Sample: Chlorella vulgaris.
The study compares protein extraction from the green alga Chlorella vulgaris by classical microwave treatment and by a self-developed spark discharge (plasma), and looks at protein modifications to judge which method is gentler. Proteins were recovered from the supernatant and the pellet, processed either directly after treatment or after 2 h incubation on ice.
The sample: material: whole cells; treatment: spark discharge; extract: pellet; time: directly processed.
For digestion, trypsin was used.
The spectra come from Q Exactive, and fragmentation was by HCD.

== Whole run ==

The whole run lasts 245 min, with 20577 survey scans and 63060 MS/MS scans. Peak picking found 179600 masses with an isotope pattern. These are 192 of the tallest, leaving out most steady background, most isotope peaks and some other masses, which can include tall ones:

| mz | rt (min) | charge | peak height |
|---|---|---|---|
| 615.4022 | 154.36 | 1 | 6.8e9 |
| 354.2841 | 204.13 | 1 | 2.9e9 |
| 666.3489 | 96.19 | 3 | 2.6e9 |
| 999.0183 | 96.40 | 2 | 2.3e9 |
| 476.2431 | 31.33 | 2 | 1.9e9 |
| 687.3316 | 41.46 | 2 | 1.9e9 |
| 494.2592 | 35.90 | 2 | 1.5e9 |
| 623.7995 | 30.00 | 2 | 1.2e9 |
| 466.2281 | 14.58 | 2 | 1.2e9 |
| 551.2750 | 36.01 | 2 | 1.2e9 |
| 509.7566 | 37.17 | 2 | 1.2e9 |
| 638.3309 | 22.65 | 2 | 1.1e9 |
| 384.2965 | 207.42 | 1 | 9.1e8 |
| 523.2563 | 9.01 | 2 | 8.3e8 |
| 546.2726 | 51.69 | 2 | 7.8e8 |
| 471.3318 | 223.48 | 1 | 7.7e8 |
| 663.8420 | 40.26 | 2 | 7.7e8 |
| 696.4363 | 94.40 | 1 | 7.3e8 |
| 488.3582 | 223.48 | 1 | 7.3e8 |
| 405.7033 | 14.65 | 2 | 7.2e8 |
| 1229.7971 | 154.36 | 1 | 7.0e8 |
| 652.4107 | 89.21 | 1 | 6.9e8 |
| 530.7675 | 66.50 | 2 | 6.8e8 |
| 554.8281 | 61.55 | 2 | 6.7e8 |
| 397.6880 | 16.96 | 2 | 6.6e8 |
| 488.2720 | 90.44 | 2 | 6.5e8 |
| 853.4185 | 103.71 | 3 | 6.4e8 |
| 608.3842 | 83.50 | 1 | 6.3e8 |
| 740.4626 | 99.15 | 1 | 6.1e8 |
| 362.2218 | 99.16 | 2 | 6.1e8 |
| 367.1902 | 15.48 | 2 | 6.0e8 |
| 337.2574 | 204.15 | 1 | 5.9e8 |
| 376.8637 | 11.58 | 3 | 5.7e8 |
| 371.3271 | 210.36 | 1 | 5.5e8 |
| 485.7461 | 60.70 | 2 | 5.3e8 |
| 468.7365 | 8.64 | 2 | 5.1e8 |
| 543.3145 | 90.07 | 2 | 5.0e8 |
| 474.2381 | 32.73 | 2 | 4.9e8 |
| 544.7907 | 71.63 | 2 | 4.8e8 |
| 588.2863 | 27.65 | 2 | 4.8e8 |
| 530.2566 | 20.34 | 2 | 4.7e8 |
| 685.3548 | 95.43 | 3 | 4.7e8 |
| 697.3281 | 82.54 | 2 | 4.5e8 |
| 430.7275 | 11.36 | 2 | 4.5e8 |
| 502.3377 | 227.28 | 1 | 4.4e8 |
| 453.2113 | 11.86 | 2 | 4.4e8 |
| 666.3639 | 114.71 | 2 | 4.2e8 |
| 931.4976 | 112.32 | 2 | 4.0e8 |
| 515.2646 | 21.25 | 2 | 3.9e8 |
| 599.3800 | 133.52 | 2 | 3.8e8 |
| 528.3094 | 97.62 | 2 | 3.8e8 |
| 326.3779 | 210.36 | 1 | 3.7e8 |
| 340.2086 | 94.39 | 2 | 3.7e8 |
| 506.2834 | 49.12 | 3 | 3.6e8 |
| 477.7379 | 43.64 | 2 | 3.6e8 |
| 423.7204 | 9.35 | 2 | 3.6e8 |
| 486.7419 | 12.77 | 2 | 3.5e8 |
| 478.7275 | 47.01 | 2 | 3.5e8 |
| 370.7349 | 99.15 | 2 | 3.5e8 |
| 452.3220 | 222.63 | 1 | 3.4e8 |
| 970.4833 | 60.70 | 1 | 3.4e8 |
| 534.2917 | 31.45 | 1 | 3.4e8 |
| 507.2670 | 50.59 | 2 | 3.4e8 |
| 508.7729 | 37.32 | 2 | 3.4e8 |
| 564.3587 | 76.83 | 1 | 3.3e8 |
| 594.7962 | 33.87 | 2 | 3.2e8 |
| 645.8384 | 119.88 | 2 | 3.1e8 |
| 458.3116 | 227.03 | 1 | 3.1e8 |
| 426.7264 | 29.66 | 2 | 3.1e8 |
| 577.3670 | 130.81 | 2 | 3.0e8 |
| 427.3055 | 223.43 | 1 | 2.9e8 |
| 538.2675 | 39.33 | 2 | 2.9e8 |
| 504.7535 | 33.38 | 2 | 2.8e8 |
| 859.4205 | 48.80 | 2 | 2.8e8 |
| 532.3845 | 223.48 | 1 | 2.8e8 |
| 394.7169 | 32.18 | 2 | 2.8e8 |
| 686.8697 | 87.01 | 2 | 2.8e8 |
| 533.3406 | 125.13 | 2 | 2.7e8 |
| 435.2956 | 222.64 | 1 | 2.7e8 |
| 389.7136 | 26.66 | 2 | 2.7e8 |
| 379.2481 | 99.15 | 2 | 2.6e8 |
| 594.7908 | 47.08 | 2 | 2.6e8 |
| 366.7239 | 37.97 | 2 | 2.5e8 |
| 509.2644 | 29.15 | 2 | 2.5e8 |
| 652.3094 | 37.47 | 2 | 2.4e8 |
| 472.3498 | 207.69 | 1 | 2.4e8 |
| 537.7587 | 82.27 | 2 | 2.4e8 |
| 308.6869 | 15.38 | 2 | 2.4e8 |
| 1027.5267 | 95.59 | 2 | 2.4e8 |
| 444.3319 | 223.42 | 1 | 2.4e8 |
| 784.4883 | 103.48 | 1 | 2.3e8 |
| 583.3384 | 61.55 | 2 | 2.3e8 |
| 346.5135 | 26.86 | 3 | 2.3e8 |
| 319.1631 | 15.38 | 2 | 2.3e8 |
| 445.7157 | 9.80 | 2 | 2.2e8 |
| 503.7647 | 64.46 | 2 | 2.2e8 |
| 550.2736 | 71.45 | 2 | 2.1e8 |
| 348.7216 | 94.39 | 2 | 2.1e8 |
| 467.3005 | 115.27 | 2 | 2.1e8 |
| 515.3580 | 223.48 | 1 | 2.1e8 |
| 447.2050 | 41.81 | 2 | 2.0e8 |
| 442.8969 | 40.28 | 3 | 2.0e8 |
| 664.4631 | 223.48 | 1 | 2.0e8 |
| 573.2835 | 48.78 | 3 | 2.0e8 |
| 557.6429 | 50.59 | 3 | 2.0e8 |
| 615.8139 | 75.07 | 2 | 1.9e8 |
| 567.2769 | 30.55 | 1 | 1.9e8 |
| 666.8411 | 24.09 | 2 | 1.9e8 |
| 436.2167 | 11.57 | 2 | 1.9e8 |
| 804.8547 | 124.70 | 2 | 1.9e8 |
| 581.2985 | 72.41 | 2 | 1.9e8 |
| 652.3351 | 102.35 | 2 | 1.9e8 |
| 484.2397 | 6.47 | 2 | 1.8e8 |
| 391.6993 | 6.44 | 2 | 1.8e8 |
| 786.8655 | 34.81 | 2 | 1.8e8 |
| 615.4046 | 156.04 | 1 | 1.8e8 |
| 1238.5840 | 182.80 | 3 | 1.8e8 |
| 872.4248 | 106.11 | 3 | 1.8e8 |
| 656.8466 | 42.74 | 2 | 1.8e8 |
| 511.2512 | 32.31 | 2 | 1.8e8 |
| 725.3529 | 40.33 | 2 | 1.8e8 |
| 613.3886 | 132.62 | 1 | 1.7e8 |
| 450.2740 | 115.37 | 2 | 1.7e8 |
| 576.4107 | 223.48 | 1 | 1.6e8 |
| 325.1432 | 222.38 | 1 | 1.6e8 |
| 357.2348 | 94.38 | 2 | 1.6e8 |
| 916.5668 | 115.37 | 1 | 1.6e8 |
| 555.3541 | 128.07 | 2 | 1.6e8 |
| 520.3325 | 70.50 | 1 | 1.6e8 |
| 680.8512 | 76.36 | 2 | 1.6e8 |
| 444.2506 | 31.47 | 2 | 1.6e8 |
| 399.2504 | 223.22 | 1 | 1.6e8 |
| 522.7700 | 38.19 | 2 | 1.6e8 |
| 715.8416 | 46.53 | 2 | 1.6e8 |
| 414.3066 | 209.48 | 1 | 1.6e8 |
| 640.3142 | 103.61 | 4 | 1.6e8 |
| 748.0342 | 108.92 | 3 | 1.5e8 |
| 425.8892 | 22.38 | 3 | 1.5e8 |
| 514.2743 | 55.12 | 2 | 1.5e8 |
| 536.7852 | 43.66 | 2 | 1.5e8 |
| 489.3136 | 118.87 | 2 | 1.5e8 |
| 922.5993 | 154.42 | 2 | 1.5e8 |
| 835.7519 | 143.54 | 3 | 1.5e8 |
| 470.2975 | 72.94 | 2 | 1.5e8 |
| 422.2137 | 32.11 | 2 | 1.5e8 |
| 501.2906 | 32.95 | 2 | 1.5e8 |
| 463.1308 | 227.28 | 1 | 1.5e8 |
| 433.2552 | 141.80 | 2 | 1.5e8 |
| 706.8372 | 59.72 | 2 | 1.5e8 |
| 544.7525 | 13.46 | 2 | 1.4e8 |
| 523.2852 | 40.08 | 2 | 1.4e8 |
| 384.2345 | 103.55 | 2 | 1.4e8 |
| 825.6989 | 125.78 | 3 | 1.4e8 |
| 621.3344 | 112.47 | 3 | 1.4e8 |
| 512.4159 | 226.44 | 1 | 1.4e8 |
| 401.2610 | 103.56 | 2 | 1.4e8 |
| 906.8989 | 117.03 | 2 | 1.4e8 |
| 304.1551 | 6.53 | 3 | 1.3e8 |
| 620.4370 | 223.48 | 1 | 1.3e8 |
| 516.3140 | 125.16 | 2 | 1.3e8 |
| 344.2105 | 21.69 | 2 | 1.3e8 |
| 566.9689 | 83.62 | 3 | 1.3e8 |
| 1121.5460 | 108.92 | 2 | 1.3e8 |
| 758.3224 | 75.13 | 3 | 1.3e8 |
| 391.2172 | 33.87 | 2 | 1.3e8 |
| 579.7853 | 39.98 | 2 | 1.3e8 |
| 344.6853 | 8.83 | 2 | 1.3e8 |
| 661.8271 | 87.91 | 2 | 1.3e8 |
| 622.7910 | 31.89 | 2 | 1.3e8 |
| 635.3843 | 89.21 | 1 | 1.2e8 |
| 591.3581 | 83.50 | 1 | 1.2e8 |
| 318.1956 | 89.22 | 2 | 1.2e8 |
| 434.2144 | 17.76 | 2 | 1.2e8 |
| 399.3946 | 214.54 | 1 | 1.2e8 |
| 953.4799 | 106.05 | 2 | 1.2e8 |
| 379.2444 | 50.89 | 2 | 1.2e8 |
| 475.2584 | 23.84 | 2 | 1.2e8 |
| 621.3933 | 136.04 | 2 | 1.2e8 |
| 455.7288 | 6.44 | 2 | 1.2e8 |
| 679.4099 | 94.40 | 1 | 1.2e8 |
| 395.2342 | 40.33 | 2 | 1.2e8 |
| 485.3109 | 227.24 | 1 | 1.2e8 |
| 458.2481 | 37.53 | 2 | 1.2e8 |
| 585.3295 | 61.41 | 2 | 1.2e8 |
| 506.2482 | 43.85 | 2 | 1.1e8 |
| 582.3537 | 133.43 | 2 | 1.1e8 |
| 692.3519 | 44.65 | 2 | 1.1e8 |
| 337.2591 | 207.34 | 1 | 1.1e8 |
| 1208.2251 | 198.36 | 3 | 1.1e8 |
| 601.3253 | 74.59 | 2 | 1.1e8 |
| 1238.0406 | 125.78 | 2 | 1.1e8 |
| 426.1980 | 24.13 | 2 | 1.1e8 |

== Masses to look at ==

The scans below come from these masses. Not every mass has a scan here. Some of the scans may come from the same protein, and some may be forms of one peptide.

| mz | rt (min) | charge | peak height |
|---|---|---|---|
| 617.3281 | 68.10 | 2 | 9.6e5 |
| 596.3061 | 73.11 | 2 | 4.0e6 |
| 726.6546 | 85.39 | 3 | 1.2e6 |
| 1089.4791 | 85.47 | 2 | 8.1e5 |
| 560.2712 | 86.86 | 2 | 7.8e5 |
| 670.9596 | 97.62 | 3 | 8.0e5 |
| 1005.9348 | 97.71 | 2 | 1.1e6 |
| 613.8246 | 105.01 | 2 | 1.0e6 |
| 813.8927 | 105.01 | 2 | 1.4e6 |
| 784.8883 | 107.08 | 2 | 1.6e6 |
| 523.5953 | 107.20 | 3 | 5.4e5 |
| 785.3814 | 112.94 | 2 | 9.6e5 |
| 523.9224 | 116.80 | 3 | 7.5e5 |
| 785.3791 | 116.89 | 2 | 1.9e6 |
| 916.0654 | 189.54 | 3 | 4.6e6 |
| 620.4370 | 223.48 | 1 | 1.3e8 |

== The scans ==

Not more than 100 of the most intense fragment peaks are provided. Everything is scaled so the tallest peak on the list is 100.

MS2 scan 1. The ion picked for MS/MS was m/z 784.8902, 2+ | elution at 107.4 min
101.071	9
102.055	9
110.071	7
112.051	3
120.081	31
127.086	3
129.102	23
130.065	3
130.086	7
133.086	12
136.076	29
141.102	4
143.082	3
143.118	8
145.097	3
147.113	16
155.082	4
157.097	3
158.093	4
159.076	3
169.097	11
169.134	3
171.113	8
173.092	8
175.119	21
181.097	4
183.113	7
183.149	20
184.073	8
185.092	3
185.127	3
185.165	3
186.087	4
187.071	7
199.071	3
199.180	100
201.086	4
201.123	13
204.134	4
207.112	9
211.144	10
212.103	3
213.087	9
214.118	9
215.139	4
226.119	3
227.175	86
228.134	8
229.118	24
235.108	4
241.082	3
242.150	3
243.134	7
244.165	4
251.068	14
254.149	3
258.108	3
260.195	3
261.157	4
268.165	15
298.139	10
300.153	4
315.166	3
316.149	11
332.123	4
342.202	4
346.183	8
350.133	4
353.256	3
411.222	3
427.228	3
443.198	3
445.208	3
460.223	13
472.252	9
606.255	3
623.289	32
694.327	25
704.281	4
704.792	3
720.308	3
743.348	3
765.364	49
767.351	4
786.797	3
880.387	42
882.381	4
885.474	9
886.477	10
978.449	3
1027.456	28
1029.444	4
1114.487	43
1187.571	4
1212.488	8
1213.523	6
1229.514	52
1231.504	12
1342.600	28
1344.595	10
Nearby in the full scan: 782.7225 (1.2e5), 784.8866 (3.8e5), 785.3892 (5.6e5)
Peak labels: imm F = 120.081 | imm Y = 136.076 | AA internal = 143.082 | y1-NH3 = 158.093 | DA-CO internal = 159.076 | y1 = 175.119 | DA internal = 187.071 | a2 = 199.180 | ID-CO internal = 201.123 | SF-CO internal = 207.112 | b2 = 227.175 | ID internal = 229.118 | SF internal = 235.108 | DAA internal = 258.108 | IDS-H2O internal = 298.139 | IDS internal = 316.149 | DSF-H2O internal = 332.123 | LID internal = 342.202 | y3 = 346.183 | DSF internal = 350.133 | y4-NH3 = 443.198 | y4 = 460.223 | y5-NH3 = 606.255 | y5 = 623.289 | y6 = 694.327 | y7 = 765.364 | y8 = 880.387 | y9 = 1027.456 | y10 = 1114.487 | y11-NH3 = 1212.488 | y11 = 1229.514 | y12 = 1342.600
Putative peptide: LLIDSFDAAYNGNR
Confidence: very high, 99%

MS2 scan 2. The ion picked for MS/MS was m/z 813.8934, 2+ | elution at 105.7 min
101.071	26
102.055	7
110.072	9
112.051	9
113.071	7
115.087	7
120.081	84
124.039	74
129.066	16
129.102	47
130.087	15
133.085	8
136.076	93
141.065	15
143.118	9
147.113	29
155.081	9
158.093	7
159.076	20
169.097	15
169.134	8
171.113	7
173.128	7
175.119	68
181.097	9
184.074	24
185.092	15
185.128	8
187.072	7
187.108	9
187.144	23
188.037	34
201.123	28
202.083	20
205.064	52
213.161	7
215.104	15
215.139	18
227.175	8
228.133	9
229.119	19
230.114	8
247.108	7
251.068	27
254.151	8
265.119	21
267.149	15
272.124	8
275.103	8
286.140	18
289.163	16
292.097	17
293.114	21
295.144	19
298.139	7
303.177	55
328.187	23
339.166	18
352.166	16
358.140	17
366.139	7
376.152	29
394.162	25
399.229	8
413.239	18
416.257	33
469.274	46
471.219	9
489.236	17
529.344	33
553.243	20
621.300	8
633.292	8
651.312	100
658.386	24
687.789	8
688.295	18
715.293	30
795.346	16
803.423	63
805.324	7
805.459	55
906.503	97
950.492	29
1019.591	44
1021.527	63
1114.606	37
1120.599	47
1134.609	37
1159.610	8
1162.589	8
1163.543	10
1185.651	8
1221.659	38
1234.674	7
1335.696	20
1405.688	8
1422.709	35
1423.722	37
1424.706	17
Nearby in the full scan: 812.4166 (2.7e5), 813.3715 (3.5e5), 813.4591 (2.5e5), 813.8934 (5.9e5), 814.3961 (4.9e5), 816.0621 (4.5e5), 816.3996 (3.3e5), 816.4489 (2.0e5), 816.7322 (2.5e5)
Peak labels: imm E = 102.055 | imm F = 120.081 | b2-CH4SO = 141.065 | y1-NH3 = 158.093 | y1 = 175.119 | b2 = 205.064 | b3 = 292.097 | y3 = 303.177 | y4-NH3 = 399.229 | EILG internal = 413.239 | y4 = 416.257 | y5 = 529.344 | y6 = 658.386 | y7 = 805.459 | y8 = 906.503 | y9 = 1019.591 | y10 = 1134.609 | y11 = 1221.659 | y12 = 1335.696 | y13-NH3 = 1405.688 | y13 = 1422.709 | y13 13C = 1423.722
Putative peptide: GM(ox)SNSDLTFEILGAR
Confidence: very high, 99%

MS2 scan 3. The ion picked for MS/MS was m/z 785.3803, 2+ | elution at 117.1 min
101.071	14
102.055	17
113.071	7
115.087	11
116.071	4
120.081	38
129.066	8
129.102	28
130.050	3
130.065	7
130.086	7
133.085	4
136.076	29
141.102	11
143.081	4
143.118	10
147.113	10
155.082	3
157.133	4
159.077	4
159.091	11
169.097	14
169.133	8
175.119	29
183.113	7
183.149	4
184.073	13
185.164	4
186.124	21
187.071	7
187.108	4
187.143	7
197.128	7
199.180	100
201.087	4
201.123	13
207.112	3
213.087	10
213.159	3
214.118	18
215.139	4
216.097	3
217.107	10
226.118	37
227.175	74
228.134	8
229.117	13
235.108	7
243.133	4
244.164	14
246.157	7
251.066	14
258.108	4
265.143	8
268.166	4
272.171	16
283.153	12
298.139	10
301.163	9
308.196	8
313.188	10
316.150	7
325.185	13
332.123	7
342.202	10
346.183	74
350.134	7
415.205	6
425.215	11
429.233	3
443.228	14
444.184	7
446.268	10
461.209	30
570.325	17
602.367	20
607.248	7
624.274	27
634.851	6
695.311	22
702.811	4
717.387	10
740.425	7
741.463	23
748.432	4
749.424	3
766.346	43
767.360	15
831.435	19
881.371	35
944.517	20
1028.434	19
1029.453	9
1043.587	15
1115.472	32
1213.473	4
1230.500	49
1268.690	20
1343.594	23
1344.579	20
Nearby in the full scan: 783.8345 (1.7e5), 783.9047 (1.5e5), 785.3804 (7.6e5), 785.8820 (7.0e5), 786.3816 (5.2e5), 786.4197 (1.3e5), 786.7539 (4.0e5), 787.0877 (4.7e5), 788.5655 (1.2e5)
Compared with scan 1, the neutral mass is about 0.98 Da heavier. The peaks in common include scan 1's b2, y1 and y3. Moved by the same mass: that scan's y4 to 461.209, y5 to 624.274, y6 to 695.311, y7 to 766.346, y8 to 881.371.
Peak labels: AA-CO internal = 115.087 | imm F = 120.081 | imm Y = 136.076 | AA internal = 143.081 | DA-CO internal = 159.077 | y1 = 175.119 | DA internal = 187.071 | a2 = 199.180 | ID-CO internal = 201.123 | SF-CO internal = 207.112 | b2 = 227.175 | ID internal = 229.117 | SF internal = 235.108 | DAA internal = 258.108 | IDS-H2O internal = 298.139 | IDS internal = 316.150 | DSF-H2O internal = 332.123 | LID internal = 342.202 | y3 = 346.183 | DSF internal = 350.134 | LIDS internal = 429.233 | y4-NH3 = 444.184 | y4 = 461.209 | y5-NH3 = 607.248 | y5 = 624.274 | y6 = 695.311 | y7 = 766.346 | y8 = 881.371 | y9 = 1028.434 | y10 = 1115.472 | y11-NH3 = 1213.473 | y11 = 1230.500 | y12 = 1343.594
Putative peptide: LLIDSFDAAYN(deam)GNR
Confidence: very high, 98%

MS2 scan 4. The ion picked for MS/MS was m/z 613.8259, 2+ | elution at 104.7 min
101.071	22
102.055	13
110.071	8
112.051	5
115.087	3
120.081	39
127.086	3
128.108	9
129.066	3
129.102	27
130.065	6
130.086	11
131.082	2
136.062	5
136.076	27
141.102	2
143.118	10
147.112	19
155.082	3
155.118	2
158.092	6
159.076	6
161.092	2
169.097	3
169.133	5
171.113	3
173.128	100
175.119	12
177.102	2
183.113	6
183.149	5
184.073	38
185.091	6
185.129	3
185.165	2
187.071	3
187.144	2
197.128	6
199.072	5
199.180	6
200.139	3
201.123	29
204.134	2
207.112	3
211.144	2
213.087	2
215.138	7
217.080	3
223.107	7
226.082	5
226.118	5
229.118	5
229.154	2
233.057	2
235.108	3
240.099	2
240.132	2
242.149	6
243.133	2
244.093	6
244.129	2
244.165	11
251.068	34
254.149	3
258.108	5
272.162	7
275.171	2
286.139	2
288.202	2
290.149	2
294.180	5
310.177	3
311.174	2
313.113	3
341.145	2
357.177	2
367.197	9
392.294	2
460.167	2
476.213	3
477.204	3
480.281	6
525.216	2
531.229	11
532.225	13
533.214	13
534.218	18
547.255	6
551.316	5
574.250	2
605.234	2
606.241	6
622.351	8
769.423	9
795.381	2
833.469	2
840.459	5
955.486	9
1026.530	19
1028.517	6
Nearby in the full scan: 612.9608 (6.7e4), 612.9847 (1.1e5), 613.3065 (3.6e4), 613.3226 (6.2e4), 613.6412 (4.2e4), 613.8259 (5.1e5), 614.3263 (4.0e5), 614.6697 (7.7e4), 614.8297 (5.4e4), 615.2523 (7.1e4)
Peak labels: imm F = 120.081 | y1-H2O = 129.102 | y1-NH3 = 130.086 | imm Y = 136.076 | VA-CO internal = 143.118 | y1 = 147.112 | AD-CO internal = 159.076 | VA internal = 171.113 | a2 = 173.128 | b2-H2O = 183.113 | AL internal = 185.129 | AD internal = 187.071 | b2 = 201.123 | ALG internal = 242.149 | a3 = 244.165 | b3-H2O = 254.149 | ADA internal = 258.108 | b3 = 272.162 | VAD internal = 286.139 | AFA internal = 290.149 | y2 = 310.177 | VADA internal = 357.177 | y3 = 367.197 | y4 = 480.281 | y5 = 551.316 | y6 = 622.351 | y7 = 769.423 | y8 = 840.459 | y9 = 955.486 | y10 = 1026.530
Putative peptide: TVADAFAALGYK
Confidence: very high, 99%

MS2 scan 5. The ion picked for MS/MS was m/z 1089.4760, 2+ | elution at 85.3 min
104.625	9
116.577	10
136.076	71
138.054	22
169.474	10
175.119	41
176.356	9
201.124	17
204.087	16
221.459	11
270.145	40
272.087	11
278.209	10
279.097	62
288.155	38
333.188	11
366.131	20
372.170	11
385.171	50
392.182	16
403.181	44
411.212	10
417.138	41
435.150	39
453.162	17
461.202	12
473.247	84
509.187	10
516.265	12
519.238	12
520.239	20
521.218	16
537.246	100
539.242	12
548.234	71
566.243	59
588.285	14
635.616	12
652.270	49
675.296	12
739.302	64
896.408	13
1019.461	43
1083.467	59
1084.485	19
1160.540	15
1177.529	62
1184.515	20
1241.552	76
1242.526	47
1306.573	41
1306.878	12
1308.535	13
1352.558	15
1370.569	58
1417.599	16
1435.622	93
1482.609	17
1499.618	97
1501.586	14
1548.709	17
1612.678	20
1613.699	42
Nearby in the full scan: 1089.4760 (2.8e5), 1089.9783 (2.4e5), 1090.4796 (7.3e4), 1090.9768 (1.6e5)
Peak labels: imm Y = 136.076 | y1 = 175.119 | SL internal = 201.124 | SSL-H2O internal = 270.145 | b2 = 279.097 | SSL internal = 288.155 | y3 = 333.188 | b3 = 366.131 | DSSL internal = 403.181 | b4-H2O = 435.150 | b4 = 453.162 | y5-CH4SO = 473.247 | y5-H2O = 519.238 | y5 = 537.246 | b5-H2O = 548.234 | b5 = 566.243 | y6 = 652.270 | y7 = 739.302 | y11 = 1083.467 | y12 = 1184.515 | y13 = 1241.552 | b13-H2O = 1308.535 | y14-H2O = 1352.558 | y14 = 1370.569 | y15-CH4SO = 1435.622 | y15-NH3 = 1482.609 | y15 = 1499.618 | y16-CH4SO = 1548.709
Putative peptide: YDSSLIEEGTGSSLSN(deam)GM(ox)SAR
Confidence: very high, 99%

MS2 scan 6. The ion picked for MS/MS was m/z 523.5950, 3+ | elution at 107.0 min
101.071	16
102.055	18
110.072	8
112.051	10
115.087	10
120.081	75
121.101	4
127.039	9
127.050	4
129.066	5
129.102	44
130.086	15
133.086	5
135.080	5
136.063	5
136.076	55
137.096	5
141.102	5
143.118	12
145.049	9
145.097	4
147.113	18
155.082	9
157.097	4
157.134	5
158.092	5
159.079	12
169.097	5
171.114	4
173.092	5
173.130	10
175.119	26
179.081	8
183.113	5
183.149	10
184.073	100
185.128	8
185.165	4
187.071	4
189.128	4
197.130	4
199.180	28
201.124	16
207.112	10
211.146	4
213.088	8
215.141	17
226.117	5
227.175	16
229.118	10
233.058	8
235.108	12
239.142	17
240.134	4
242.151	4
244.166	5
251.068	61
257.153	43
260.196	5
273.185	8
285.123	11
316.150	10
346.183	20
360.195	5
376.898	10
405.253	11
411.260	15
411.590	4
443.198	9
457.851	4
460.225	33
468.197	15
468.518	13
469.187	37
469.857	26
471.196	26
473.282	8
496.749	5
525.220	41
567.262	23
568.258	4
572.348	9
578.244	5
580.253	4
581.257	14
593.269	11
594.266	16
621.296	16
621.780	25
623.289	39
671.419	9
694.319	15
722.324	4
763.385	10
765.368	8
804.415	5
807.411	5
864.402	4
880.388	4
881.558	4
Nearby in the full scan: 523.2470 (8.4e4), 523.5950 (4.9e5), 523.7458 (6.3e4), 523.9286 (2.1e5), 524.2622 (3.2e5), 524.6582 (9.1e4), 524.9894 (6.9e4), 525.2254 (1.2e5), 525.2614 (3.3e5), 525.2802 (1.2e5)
Same neutral mass as scan 1, in a different charge state and at about the same time. Shared peaks include scan 1's b2, y1, y3, y4, y5, y6, y7 and y8.
Peak labels: imm F = 120.081 | imm Y = 136.076 | y1-NH3 = 158.092 | y1 = 175.119 | a2 = 199.180 | b2 = 227.175 | IDS internal = 316.150 | y3 = 346.183 | y4-NH3 = 443.198 | y4 = 460.225 | y5 = 623.289 | y6 = 694.319 | y7 = 765.368 | b7 = 804.415 | y8 = 880.388
Putative peptide: LLIDSFDAAYNGNR
Confidence: very high, 99%

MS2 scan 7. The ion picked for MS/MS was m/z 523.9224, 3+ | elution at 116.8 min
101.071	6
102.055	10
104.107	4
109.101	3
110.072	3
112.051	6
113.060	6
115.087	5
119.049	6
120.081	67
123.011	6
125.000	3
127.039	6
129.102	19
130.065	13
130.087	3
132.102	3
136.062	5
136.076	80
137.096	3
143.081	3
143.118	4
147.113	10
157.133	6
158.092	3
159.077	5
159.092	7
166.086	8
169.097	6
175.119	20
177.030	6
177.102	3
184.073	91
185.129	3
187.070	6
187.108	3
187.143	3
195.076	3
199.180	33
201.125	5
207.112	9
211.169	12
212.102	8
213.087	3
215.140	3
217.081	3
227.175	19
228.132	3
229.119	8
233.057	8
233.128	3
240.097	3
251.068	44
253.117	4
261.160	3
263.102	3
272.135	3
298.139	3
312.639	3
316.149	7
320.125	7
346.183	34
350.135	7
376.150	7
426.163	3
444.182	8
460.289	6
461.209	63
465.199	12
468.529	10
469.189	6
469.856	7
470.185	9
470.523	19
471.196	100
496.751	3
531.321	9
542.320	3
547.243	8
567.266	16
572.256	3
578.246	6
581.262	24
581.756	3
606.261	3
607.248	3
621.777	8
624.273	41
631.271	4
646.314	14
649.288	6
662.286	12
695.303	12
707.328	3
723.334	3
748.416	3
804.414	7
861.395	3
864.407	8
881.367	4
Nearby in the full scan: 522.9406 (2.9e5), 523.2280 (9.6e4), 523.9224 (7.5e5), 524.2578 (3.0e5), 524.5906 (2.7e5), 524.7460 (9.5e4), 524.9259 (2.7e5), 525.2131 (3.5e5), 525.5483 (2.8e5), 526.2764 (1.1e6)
Same neutral mass as scan 3, at another charge and at about the same time. Shared peaks include that scan's b2, y1, y3, y4, y5, y6 and y8.
Peak labels: imm F = 120.081 | imm Y = 136.076 | y1-NH3 = 158.092 | y1 = 175.119 | a2 = 199.180 | b2 = 227.175 | y2-NH3 = 272.135 | IDS-H2O internal = 298.139 | y5++ = 312.639 | IDS internal = 316.149 | y3 = 346.183 | DSF internal = 350.135 | y4-NH3 = 444.182 | y4 = 461.209 | b5 = 542.320 | y5-NH3 = 607.248 | y5 = 624.273 | y6 = 695.303 | b7 = 804.414 | y8 = 881.367
Putative peptide: LLIDSFDAAYN(deam)GNR
Confidence: very high, 99%

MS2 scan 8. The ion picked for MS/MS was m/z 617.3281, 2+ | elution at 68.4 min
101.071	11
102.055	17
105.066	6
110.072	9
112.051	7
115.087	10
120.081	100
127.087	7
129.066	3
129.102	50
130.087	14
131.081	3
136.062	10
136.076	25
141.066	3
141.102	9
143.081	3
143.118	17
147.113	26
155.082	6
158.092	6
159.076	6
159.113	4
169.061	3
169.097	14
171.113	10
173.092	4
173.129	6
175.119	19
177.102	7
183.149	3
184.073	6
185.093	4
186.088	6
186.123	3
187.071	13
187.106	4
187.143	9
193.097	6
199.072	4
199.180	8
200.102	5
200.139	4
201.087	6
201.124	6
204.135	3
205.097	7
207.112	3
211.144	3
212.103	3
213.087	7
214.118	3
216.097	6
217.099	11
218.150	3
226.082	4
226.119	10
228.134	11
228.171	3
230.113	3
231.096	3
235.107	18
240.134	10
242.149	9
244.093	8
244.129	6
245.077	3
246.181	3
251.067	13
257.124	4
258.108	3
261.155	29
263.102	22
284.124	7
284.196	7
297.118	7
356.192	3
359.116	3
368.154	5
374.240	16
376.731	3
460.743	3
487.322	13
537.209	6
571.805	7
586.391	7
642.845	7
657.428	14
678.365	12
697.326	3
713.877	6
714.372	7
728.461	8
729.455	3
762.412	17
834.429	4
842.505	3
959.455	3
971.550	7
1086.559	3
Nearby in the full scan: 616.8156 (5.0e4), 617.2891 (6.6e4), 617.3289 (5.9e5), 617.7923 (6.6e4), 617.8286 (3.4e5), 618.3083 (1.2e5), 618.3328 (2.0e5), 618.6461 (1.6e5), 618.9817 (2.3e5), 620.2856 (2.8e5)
Peak labels: imm E = 102.055 | imm F = 120.081 | y1-H2O = 129.102 | y1-NH3 = 130.087 | y1 = 147.113 | a2 = 235.107 | AAV internal = 242.149 | y2-NH3 = 244.129 | NAA internal = 257.124 | y2 = 261.155 | b2 = 263.102 | AVI internal = 284.196 | NAAV internal = 356.192 | DEN internal = 359.116 | y3 = 374.240 | y4 = 487.322 | y5 = 586.391 | y6 = 657.428 | y7 = 728.461 | y8 = 842.505 | y9 = 971.550
Putative peptide: FDENAAVIINK
Confidence: very high, 99%

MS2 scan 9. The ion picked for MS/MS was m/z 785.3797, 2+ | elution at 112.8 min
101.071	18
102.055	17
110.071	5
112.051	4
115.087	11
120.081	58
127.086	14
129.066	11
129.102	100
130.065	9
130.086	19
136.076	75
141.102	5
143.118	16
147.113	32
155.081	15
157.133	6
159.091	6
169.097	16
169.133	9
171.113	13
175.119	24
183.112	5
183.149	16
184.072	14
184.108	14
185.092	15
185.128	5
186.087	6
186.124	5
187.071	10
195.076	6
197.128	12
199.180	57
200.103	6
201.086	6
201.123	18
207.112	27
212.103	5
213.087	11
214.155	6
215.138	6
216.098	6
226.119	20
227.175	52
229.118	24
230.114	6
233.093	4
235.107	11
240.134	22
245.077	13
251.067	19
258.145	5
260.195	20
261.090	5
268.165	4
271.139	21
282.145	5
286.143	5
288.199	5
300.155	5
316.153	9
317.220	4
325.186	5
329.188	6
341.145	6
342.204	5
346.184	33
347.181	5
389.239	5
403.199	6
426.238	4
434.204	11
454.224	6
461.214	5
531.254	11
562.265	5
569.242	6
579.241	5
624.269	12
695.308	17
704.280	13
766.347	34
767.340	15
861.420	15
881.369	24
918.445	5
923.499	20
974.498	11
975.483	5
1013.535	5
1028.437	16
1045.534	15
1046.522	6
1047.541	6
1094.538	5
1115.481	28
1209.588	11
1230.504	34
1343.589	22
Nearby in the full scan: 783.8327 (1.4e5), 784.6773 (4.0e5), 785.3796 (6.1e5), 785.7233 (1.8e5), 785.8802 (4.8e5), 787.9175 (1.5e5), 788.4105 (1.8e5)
The same neutral mass as scan 7, at another charge, but 4 min earlier. The peaks in common include scan 7's b2, y1, y3, y4, y5, y6 and y8.
Peak labels: imm F = 120.081 | imm Y = 136.076 | y1 = 175.119 | a2 = 199.180 | b2 = 227.175 | IDS internal = 316.153 | LID internal = 342.204 | y3 = 346.184 | y4 = 461.214 | y5 = 624.269 | y6 = 695.308 | y7 = 766.347 | y8 = 881.369 | y9 = 1028.437 | y10 = 1115.481 | y11 = 1230.504 | y12 = 1343.589
Putative peptide: LLIDSFDAAYN(deam)GNR
Confidence: very high, 98%

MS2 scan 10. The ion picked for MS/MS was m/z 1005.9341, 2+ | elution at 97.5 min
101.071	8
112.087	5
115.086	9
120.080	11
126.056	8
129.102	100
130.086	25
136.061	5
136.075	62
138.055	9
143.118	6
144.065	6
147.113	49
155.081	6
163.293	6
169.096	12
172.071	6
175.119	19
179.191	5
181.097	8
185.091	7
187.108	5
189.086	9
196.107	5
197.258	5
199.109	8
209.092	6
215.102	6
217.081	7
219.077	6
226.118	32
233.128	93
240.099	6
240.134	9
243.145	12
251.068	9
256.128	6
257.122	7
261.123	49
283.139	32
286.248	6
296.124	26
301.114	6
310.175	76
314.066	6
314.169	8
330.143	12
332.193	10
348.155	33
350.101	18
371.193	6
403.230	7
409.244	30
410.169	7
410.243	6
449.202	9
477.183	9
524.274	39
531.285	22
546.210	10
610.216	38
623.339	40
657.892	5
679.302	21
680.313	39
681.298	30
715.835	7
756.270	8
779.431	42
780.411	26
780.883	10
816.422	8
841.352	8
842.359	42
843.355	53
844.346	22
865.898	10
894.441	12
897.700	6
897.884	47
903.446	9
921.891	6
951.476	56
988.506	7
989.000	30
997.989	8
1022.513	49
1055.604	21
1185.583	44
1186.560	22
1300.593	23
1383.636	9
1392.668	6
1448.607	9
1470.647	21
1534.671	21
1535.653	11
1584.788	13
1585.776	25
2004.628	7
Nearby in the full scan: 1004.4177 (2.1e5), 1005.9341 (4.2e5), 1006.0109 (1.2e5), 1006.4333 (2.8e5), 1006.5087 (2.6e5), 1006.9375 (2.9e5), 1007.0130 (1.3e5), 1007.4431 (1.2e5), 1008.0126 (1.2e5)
Peak labels: y1-H2O = 129.102 | y1-NH3 = 130.086 | imm Y = 136.075 | y1 = 147.113 | a2 = 189.086 | b2 = 217.081 | b3-H2O = 296.124 | AGDG internal = 301.114 | y2 = 310.175 | VVD internal = 314.169 | PYS-H2O internal = 330.143 | PYS internal = 348.155 | SM(ox)D internal = 350.101 | DGVV internal = 371.193 | y3 = 409.244 | TPYS internal = 449.202 | y4 = 524.274 | PYSM(ox)D internal = 610.216 | y5 = 623.339 | y7 = 779.431 | y9 = 951.476 | y10 = 1022.513 | y11 = 1185.583 | y12 = 1300.593 | y13-CH4SO = 1383.636 | y14 = 1534.671
Putative peptide: DTPYSM(ox)DYAGDGVVDVYK
Confidence: very high, 99%

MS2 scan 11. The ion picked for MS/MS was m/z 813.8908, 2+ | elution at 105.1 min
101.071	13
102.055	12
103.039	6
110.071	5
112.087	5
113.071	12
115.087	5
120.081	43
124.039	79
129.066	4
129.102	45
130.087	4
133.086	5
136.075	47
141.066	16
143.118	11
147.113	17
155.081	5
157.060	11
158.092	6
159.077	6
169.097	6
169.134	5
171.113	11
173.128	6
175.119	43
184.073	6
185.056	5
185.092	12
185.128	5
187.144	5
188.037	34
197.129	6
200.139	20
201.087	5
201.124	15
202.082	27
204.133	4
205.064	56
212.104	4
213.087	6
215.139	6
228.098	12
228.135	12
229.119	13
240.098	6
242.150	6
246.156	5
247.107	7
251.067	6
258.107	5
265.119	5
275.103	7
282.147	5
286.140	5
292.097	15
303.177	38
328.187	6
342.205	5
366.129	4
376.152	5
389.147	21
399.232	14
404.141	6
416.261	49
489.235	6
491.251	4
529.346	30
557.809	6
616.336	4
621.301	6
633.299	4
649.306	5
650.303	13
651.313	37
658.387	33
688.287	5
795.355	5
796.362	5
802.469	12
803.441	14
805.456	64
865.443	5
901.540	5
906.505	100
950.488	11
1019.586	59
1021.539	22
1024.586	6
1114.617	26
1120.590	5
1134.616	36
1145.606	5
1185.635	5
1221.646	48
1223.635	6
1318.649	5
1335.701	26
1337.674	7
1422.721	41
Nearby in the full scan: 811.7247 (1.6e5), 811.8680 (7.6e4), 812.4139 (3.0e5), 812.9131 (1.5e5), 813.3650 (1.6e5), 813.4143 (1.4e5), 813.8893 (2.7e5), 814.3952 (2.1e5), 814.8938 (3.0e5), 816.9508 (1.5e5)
Same precursor as scan 2. The peaks in common include that scan's y6, y7, y8, y9, y10, y11, y12 and y13.
Peak labels: GA-CO internal = 101.071 | imm E = 102.055 | imm R-NH3 = 112.087 | imm F = 120.081 | GA internal = 129.066 | b2-CH4SO = 141.066 | LG-CO internal = 143.118 | y1-NH3 = 158.092 | LG internal = 171.113 | y1 = 175.119 | SN-H2O internal = 184.073 | LT-CO internal = 187.144 | LT-H2O internal = 197.129 | DL-CO internal = 201.124 | SN internal = 202.082 | b2 = 205.064 | LT internal = 215.139 | b3-CH4SO = 228.098 | DL internal = 229.119 | LGA internal = 242.150 | y2 = 246.156 | b3 = 292.097 | y3 = 303.177 | y4-NH3 = 399.232 | SNSD internal = 404.141 | y4 = 416.261 | LTFE internal = 491.251 | y5 = 529.346 | y6 = 658.387 | y7 = 805.456 | y8 = 906.505 | y9 = 1019.586 | y10 = 1134.616 | y11 = 1221.646 | y12 = 1335.701 | y13 = 1422.721
Putative peptide: GM(ox)SNSDLTFEILGAR
Confidence: very high, 99%

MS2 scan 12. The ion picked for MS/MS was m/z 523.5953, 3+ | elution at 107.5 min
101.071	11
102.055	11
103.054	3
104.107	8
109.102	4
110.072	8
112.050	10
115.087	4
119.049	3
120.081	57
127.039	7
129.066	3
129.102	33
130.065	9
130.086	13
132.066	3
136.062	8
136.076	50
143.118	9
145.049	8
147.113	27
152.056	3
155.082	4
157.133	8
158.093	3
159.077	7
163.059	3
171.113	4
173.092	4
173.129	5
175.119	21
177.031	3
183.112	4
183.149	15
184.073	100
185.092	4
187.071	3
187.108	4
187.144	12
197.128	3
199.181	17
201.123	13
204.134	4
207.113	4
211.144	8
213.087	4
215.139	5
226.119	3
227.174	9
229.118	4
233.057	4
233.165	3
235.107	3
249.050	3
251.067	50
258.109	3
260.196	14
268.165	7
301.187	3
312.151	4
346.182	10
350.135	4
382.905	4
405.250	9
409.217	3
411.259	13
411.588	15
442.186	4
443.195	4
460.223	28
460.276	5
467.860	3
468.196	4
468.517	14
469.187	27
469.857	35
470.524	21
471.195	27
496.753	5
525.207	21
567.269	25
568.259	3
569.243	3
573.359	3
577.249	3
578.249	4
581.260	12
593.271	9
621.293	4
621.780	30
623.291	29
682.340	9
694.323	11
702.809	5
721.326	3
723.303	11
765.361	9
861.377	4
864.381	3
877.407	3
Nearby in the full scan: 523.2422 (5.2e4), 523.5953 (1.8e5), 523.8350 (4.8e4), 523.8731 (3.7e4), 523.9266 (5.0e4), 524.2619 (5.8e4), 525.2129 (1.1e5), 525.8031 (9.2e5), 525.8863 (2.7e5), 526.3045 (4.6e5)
Same precursor as scan 6. Recurring here: scan 6's b2, y1, y3, y4, y5, y6 and y7.
Peak labels: imm F = 120.081 | imm Y = 136.076 | y1-NH3 = 158.093 | y1 = 175.119 | a2 = 199.181 | b2 = 227.174 | DAA internal = 258.109 | y5++ = 312.151 | y3 = 346.182 | DSF internal = 350.135 | y4-NH3 = 443.195 | y4 = 460.223 | y5 = 623.291 | y6 = 694.323 | y7 = 765.361
Putative peptide: LLIDSFDAAYNGNR
Confidence: very high, 99%

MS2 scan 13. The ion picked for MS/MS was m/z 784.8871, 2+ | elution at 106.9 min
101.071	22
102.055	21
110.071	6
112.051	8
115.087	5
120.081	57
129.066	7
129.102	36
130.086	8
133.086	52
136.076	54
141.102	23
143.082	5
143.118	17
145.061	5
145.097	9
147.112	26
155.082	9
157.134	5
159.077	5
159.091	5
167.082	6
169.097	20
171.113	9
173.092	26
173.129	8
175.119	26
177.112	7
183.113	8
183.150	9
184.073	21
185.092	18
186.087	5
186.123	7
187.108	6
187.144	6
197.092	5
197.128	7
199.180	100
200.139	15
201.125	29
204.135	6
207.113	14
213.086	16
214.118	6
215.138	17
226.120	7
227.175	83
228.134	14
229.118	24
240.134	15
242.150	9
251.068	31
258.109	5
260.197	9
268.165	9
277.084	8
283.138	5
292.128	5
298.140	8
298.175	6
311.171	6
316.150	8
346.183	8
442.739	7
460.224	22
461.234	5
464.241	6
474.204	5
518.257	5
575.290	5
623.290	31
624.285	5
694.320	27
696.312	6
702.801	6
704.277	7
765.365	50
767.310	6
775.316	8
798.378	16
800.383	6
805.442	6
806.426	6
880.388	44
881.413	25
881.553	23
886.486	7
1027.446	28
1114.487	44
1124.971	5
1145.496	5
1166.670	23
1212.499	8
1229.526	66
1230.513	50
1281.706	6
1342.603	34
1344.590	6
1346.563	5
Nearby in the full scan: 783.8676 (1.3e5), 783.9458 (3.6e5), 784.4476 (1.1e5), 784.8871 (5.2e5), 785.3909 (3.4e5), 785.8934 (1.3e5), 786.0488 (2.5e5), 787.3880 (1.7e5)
The same neutral mass as scan 6, at another charge and at about the same time. Shared peaks include scan 6's b2, y1, y3, y4, y5, y6, y7 and y8.
Peak labels: AA-CO internal = 115.087 | imm F = 120.081 | imm Y = 136.076 | AA internal = 143.082 | y1 = 175.119 | a2 = 199.180 | ID-CO internal = 201.125 | b2 = 227.175 | ID internal = 229.118 | DAA internal = 258.109 | IDS-H2O internal = 298.140 | IDS internal = 316.150 | y3 = 346.183 | y4 = 460.224 | y5 = 623.290 | y6 = 694.320 | y7 = 765.365 | y8 = 880.388 | y9 = 1027.446 | y10 = 1114.487 | y11-NH3 = 1212.499 | y11 = 1229.526 | y12 = 1342.603
Putative peptide: LLIDSFDAAYNGNR
Confidence: very high, 99%

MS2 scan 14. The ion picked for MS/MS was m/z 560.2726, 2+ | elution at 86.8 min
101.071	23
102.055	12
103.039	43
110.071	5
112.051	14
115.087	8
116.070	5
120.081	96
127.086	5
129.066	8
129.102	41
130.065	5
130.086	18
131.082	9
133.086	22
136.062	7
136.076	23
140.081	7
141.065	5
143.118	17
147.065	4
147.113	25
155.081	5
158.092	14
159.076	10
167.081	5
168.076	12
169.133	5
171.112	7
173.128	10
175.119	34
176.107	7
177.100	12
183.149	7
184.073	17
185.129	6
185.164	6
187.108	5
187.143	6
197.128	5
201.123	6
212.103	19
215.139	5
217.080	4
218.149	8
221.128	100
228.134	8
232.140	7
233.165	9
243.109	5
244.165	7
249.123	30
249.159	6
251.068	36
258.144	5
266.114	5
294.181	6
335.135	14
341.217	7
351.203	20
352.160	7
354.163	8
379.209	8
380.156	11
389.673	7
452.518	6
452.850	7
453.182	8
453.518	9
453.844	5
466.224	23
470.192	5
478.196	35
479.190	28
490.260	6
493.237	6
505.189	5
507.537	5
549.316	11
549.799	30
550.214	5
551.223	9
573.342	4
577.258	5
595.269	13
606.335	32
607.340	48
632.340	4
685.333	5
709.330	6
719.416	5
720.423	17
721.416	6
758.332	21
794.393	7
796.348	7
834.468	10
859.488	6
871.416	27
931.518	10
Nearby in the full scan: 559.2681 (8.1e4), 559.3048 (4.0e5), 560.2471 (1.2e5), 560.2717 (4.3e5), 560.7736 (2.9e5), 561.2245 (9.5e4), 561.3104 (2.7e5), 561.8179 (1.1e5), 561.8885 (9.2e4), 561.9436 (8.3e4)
Peak labels: imm E = 102.055 | imm F = 120.081 | y1-H2O = 129.102 | y1-NH3 = 130.086 | imm Y = 136.076 | y1 = 147.113 | a2 = 221.128 | b2 = 249.123 | y2 = 294.181 | y3 = 351.203 | y4 = 466.224 | y5-H2O = 577.258 | y5 = 595.269 | y6 = 758.332 | y7 = 871.416
Putative peptide: TFLYEN(deam)GFK
Confidence: very high, 99%

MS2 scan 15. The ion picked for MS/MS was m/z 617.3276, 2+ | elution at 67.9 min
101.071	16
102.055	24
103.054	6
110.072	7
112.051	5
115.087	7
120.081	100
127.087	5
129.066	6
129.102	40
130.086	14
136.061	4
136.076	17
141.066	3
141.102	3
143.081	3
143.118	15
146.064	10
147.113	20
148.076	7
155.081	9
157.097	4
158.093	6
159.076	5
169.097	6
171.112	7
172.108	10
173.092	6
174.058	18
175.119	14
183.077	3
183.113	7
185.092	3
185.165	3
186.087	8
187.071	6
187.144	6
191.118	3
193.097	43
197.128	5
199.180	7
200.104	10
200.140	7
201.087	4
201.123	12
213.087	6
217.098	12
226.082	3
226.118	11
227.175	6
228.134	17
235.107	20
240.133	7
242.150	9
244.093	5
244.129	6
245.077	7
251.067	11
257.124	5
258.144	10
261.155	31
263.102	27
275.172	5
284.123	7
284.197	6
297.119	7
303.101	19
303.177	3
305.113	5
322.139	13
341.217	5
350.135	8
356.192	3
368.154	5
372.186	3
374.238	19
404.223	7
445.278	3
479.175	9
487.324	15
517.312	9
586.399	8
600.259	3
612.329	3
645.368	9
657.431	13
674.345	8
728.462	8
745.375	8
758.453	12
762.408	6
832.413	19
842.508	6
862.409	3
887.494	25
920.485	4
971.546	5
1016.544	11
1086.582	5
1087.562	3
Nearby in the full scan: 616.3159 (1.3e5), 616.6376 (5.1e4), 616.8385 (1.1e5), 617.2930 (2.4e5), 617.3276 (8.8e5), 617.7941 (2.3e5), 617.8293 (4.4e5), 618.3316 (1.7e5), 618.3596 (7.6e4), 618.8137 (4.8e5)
Same precursor as scan 8. Shared peaks include that scan's y2, y3, y4, y5, y6, y7, y8 and y9.
Peak labels: imm E = 102.055 | imm F = 120.081 | y1-H2O = 129.102 | y1-NH3 = 130.086 | y1 = 147.113 | a2 = 235.107 | AAV internal = 242.150 | y2-NH3 = 244.129 | NAA internal = 257.124 | y2 = 261.155 | b2 = 263.102 | AVI internal = 284.197 | IIN internal = 341.217 | NAAV internal = 356.192 | y3 = 374.238 | y4 = 487.324 | y5 = 586.399 | y6 = 657.431 | y7 = 728.462 | y8 = 842.508 | y9 = 971.546 | y10 = 1086.582 | b10 = 1087.562
Putative peptide: FDENAAVIINK
Confidence: very high, 99%

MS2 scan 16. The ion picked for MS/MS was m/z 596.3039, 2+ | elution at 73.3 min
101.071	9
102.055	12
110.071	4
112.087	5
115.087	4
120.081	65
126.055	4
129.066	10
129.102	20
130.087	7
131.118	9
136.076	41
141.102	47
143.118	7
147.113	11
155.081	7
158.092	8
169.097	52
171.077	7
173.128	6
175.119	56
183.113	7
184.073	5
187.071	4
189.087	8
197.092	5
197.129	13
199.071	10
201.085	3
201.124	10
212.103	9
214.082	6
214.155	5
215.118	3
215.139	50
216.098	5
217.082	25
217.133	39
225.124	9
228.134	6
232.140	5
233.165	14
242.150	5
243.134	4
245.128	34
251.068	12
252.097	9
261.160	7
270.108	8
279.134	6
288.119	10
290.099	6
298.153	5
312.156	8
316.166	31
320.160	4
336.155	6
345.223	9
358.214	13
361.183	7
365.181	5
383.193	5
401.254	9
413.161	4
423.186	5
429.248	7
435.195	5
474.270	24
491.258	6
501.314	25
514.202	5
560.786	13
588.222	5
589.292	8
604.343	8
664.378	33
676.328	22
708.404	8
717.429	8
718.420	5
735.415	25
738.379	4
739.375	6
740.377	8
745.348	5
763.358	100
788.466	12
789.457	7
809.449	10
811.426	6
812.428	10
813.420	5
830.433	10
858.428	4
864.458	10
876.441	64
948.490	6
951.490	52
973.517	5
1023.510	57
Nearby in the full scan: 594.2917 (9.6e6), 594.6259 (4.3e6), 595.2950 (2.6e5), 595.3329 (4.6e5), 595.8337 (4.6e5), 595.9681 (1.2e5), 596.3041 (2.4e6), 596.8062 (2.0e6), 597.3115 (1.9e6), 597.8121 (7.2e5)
Peak labels: imm R-NH3 = 112.087 | imm F = 120.081 | a2 = 141.102 | y1-NH3 = 158.092 | b2 = 169.097 | LS-CO internal = 173.128 | y1 = 175.119 | LS-H2O internal = 183.113 | AD internal = 187.071 | LS internal = 201.124 | PF-CO internal = 217.133 | FL-CO internal = 233.165 | PF internal = 245.128 | FL internal = 261.160 | SSD internal = 290.099 | b3-H2O = 298.153 | b3 = 316.166 | PFL internal = 358.214 | y3 = 361.183 | a4 = 401.254 | b4 = 429.248 | y4 = 474.270 | y10++ = 560.786 | y5 = 589.292 | y6 = 676.328 | y7-H2O = 745.348 | y7 = 763.358 | b8-H2O = 813.420 | y8-H2O = 858.428 | y8 = 876.441 | y9 = 1023.510
Putative peptide: APFLSSDIADR
Confidence: very high, 99%

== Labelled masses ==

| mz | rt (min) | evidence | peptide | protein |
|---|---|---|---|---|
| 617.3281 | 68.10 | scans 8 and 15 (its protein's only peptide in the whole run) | FDENAAVIINK | rpl14 (rests on one peptide) |
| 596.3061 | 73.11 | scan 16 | APFLSSDIADR | NodB homology domain-containing protein (A0A9D4YSN3) |
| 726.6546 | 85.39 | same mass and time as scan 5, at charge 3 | YDSSLIEEGTGSSLSN(deam)GM(ox)SAR | NodB homology domain-containing protein (A0A9D4YSN3) |
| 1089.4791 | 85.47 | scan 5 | YDSSLIEEGTGSSLSN(deam)GM(ox)SAR | NodB homology domain-containing protein (A0A9D4YSN3) |
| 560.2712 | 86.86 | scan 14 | TFLYEN(deam)GFK | NodB homology domain-containing protein (A0A9D4YSN3) |
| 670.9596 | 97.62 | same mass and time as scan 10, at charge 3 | DTPYSM(ox)DYAGDGVVDVYK | NodB homology domain-containing protein (A0A9D4YSN3) |
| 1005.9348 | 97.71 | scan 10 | DTPYSM(ox)DYAGDGVVDVYK | NodB homology domain-containing protein (A0A9D4YSN3) |
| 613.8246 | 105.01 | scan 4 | TVADAFAALGYK | NodB homology domain-containing protein (A0A9D4YSN3) |
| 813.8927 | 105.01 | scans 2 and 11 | GM(ox)SNSDLTFEILGAR | NodB homology domain-containing protein (A0A9D4YSN3) |
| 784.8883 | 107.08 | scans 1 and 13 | LLIDSFDAAYNGNR | NodB homology domain-containing protein (A0A9D4YSN3) |
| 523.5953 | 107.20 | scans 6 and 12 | LLIDSFDAAYNGNR | NodB homology domain-containing protein (A0A9D4YSN3) |
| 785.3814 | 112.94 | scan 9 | LLIDSFDAAYN(deam)GNR | NodB homology domain-containing protein (A0A9D4YSN3) |
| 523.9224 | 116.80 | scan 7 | LLIDSFDAAYN(deam)GNR | NodB homology domain-containing protein (A0A9D4YSN3) |
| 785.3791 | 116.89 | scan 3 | LLIDSFDAAYN(deam)GNR | NodB homology domain-containing protein (A0A9D4YSN3) |
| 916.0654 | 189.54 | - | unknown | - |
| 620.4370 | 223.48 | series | likely an ethoxylated polymer, one of a series with steps of C2H4O | - |

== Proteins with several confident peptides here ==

- Scans 1, 2, 3, 4, 5, 6, 7, 9, 10, 11, 12, 13, 14 and 16: 7 peptides of NodB homology domain-containing protein (D9Q98_009940, A0A9D4YSN3). These scans cover residues 119-133, 151-191, 235-266 and 393-404 of its 411 residues.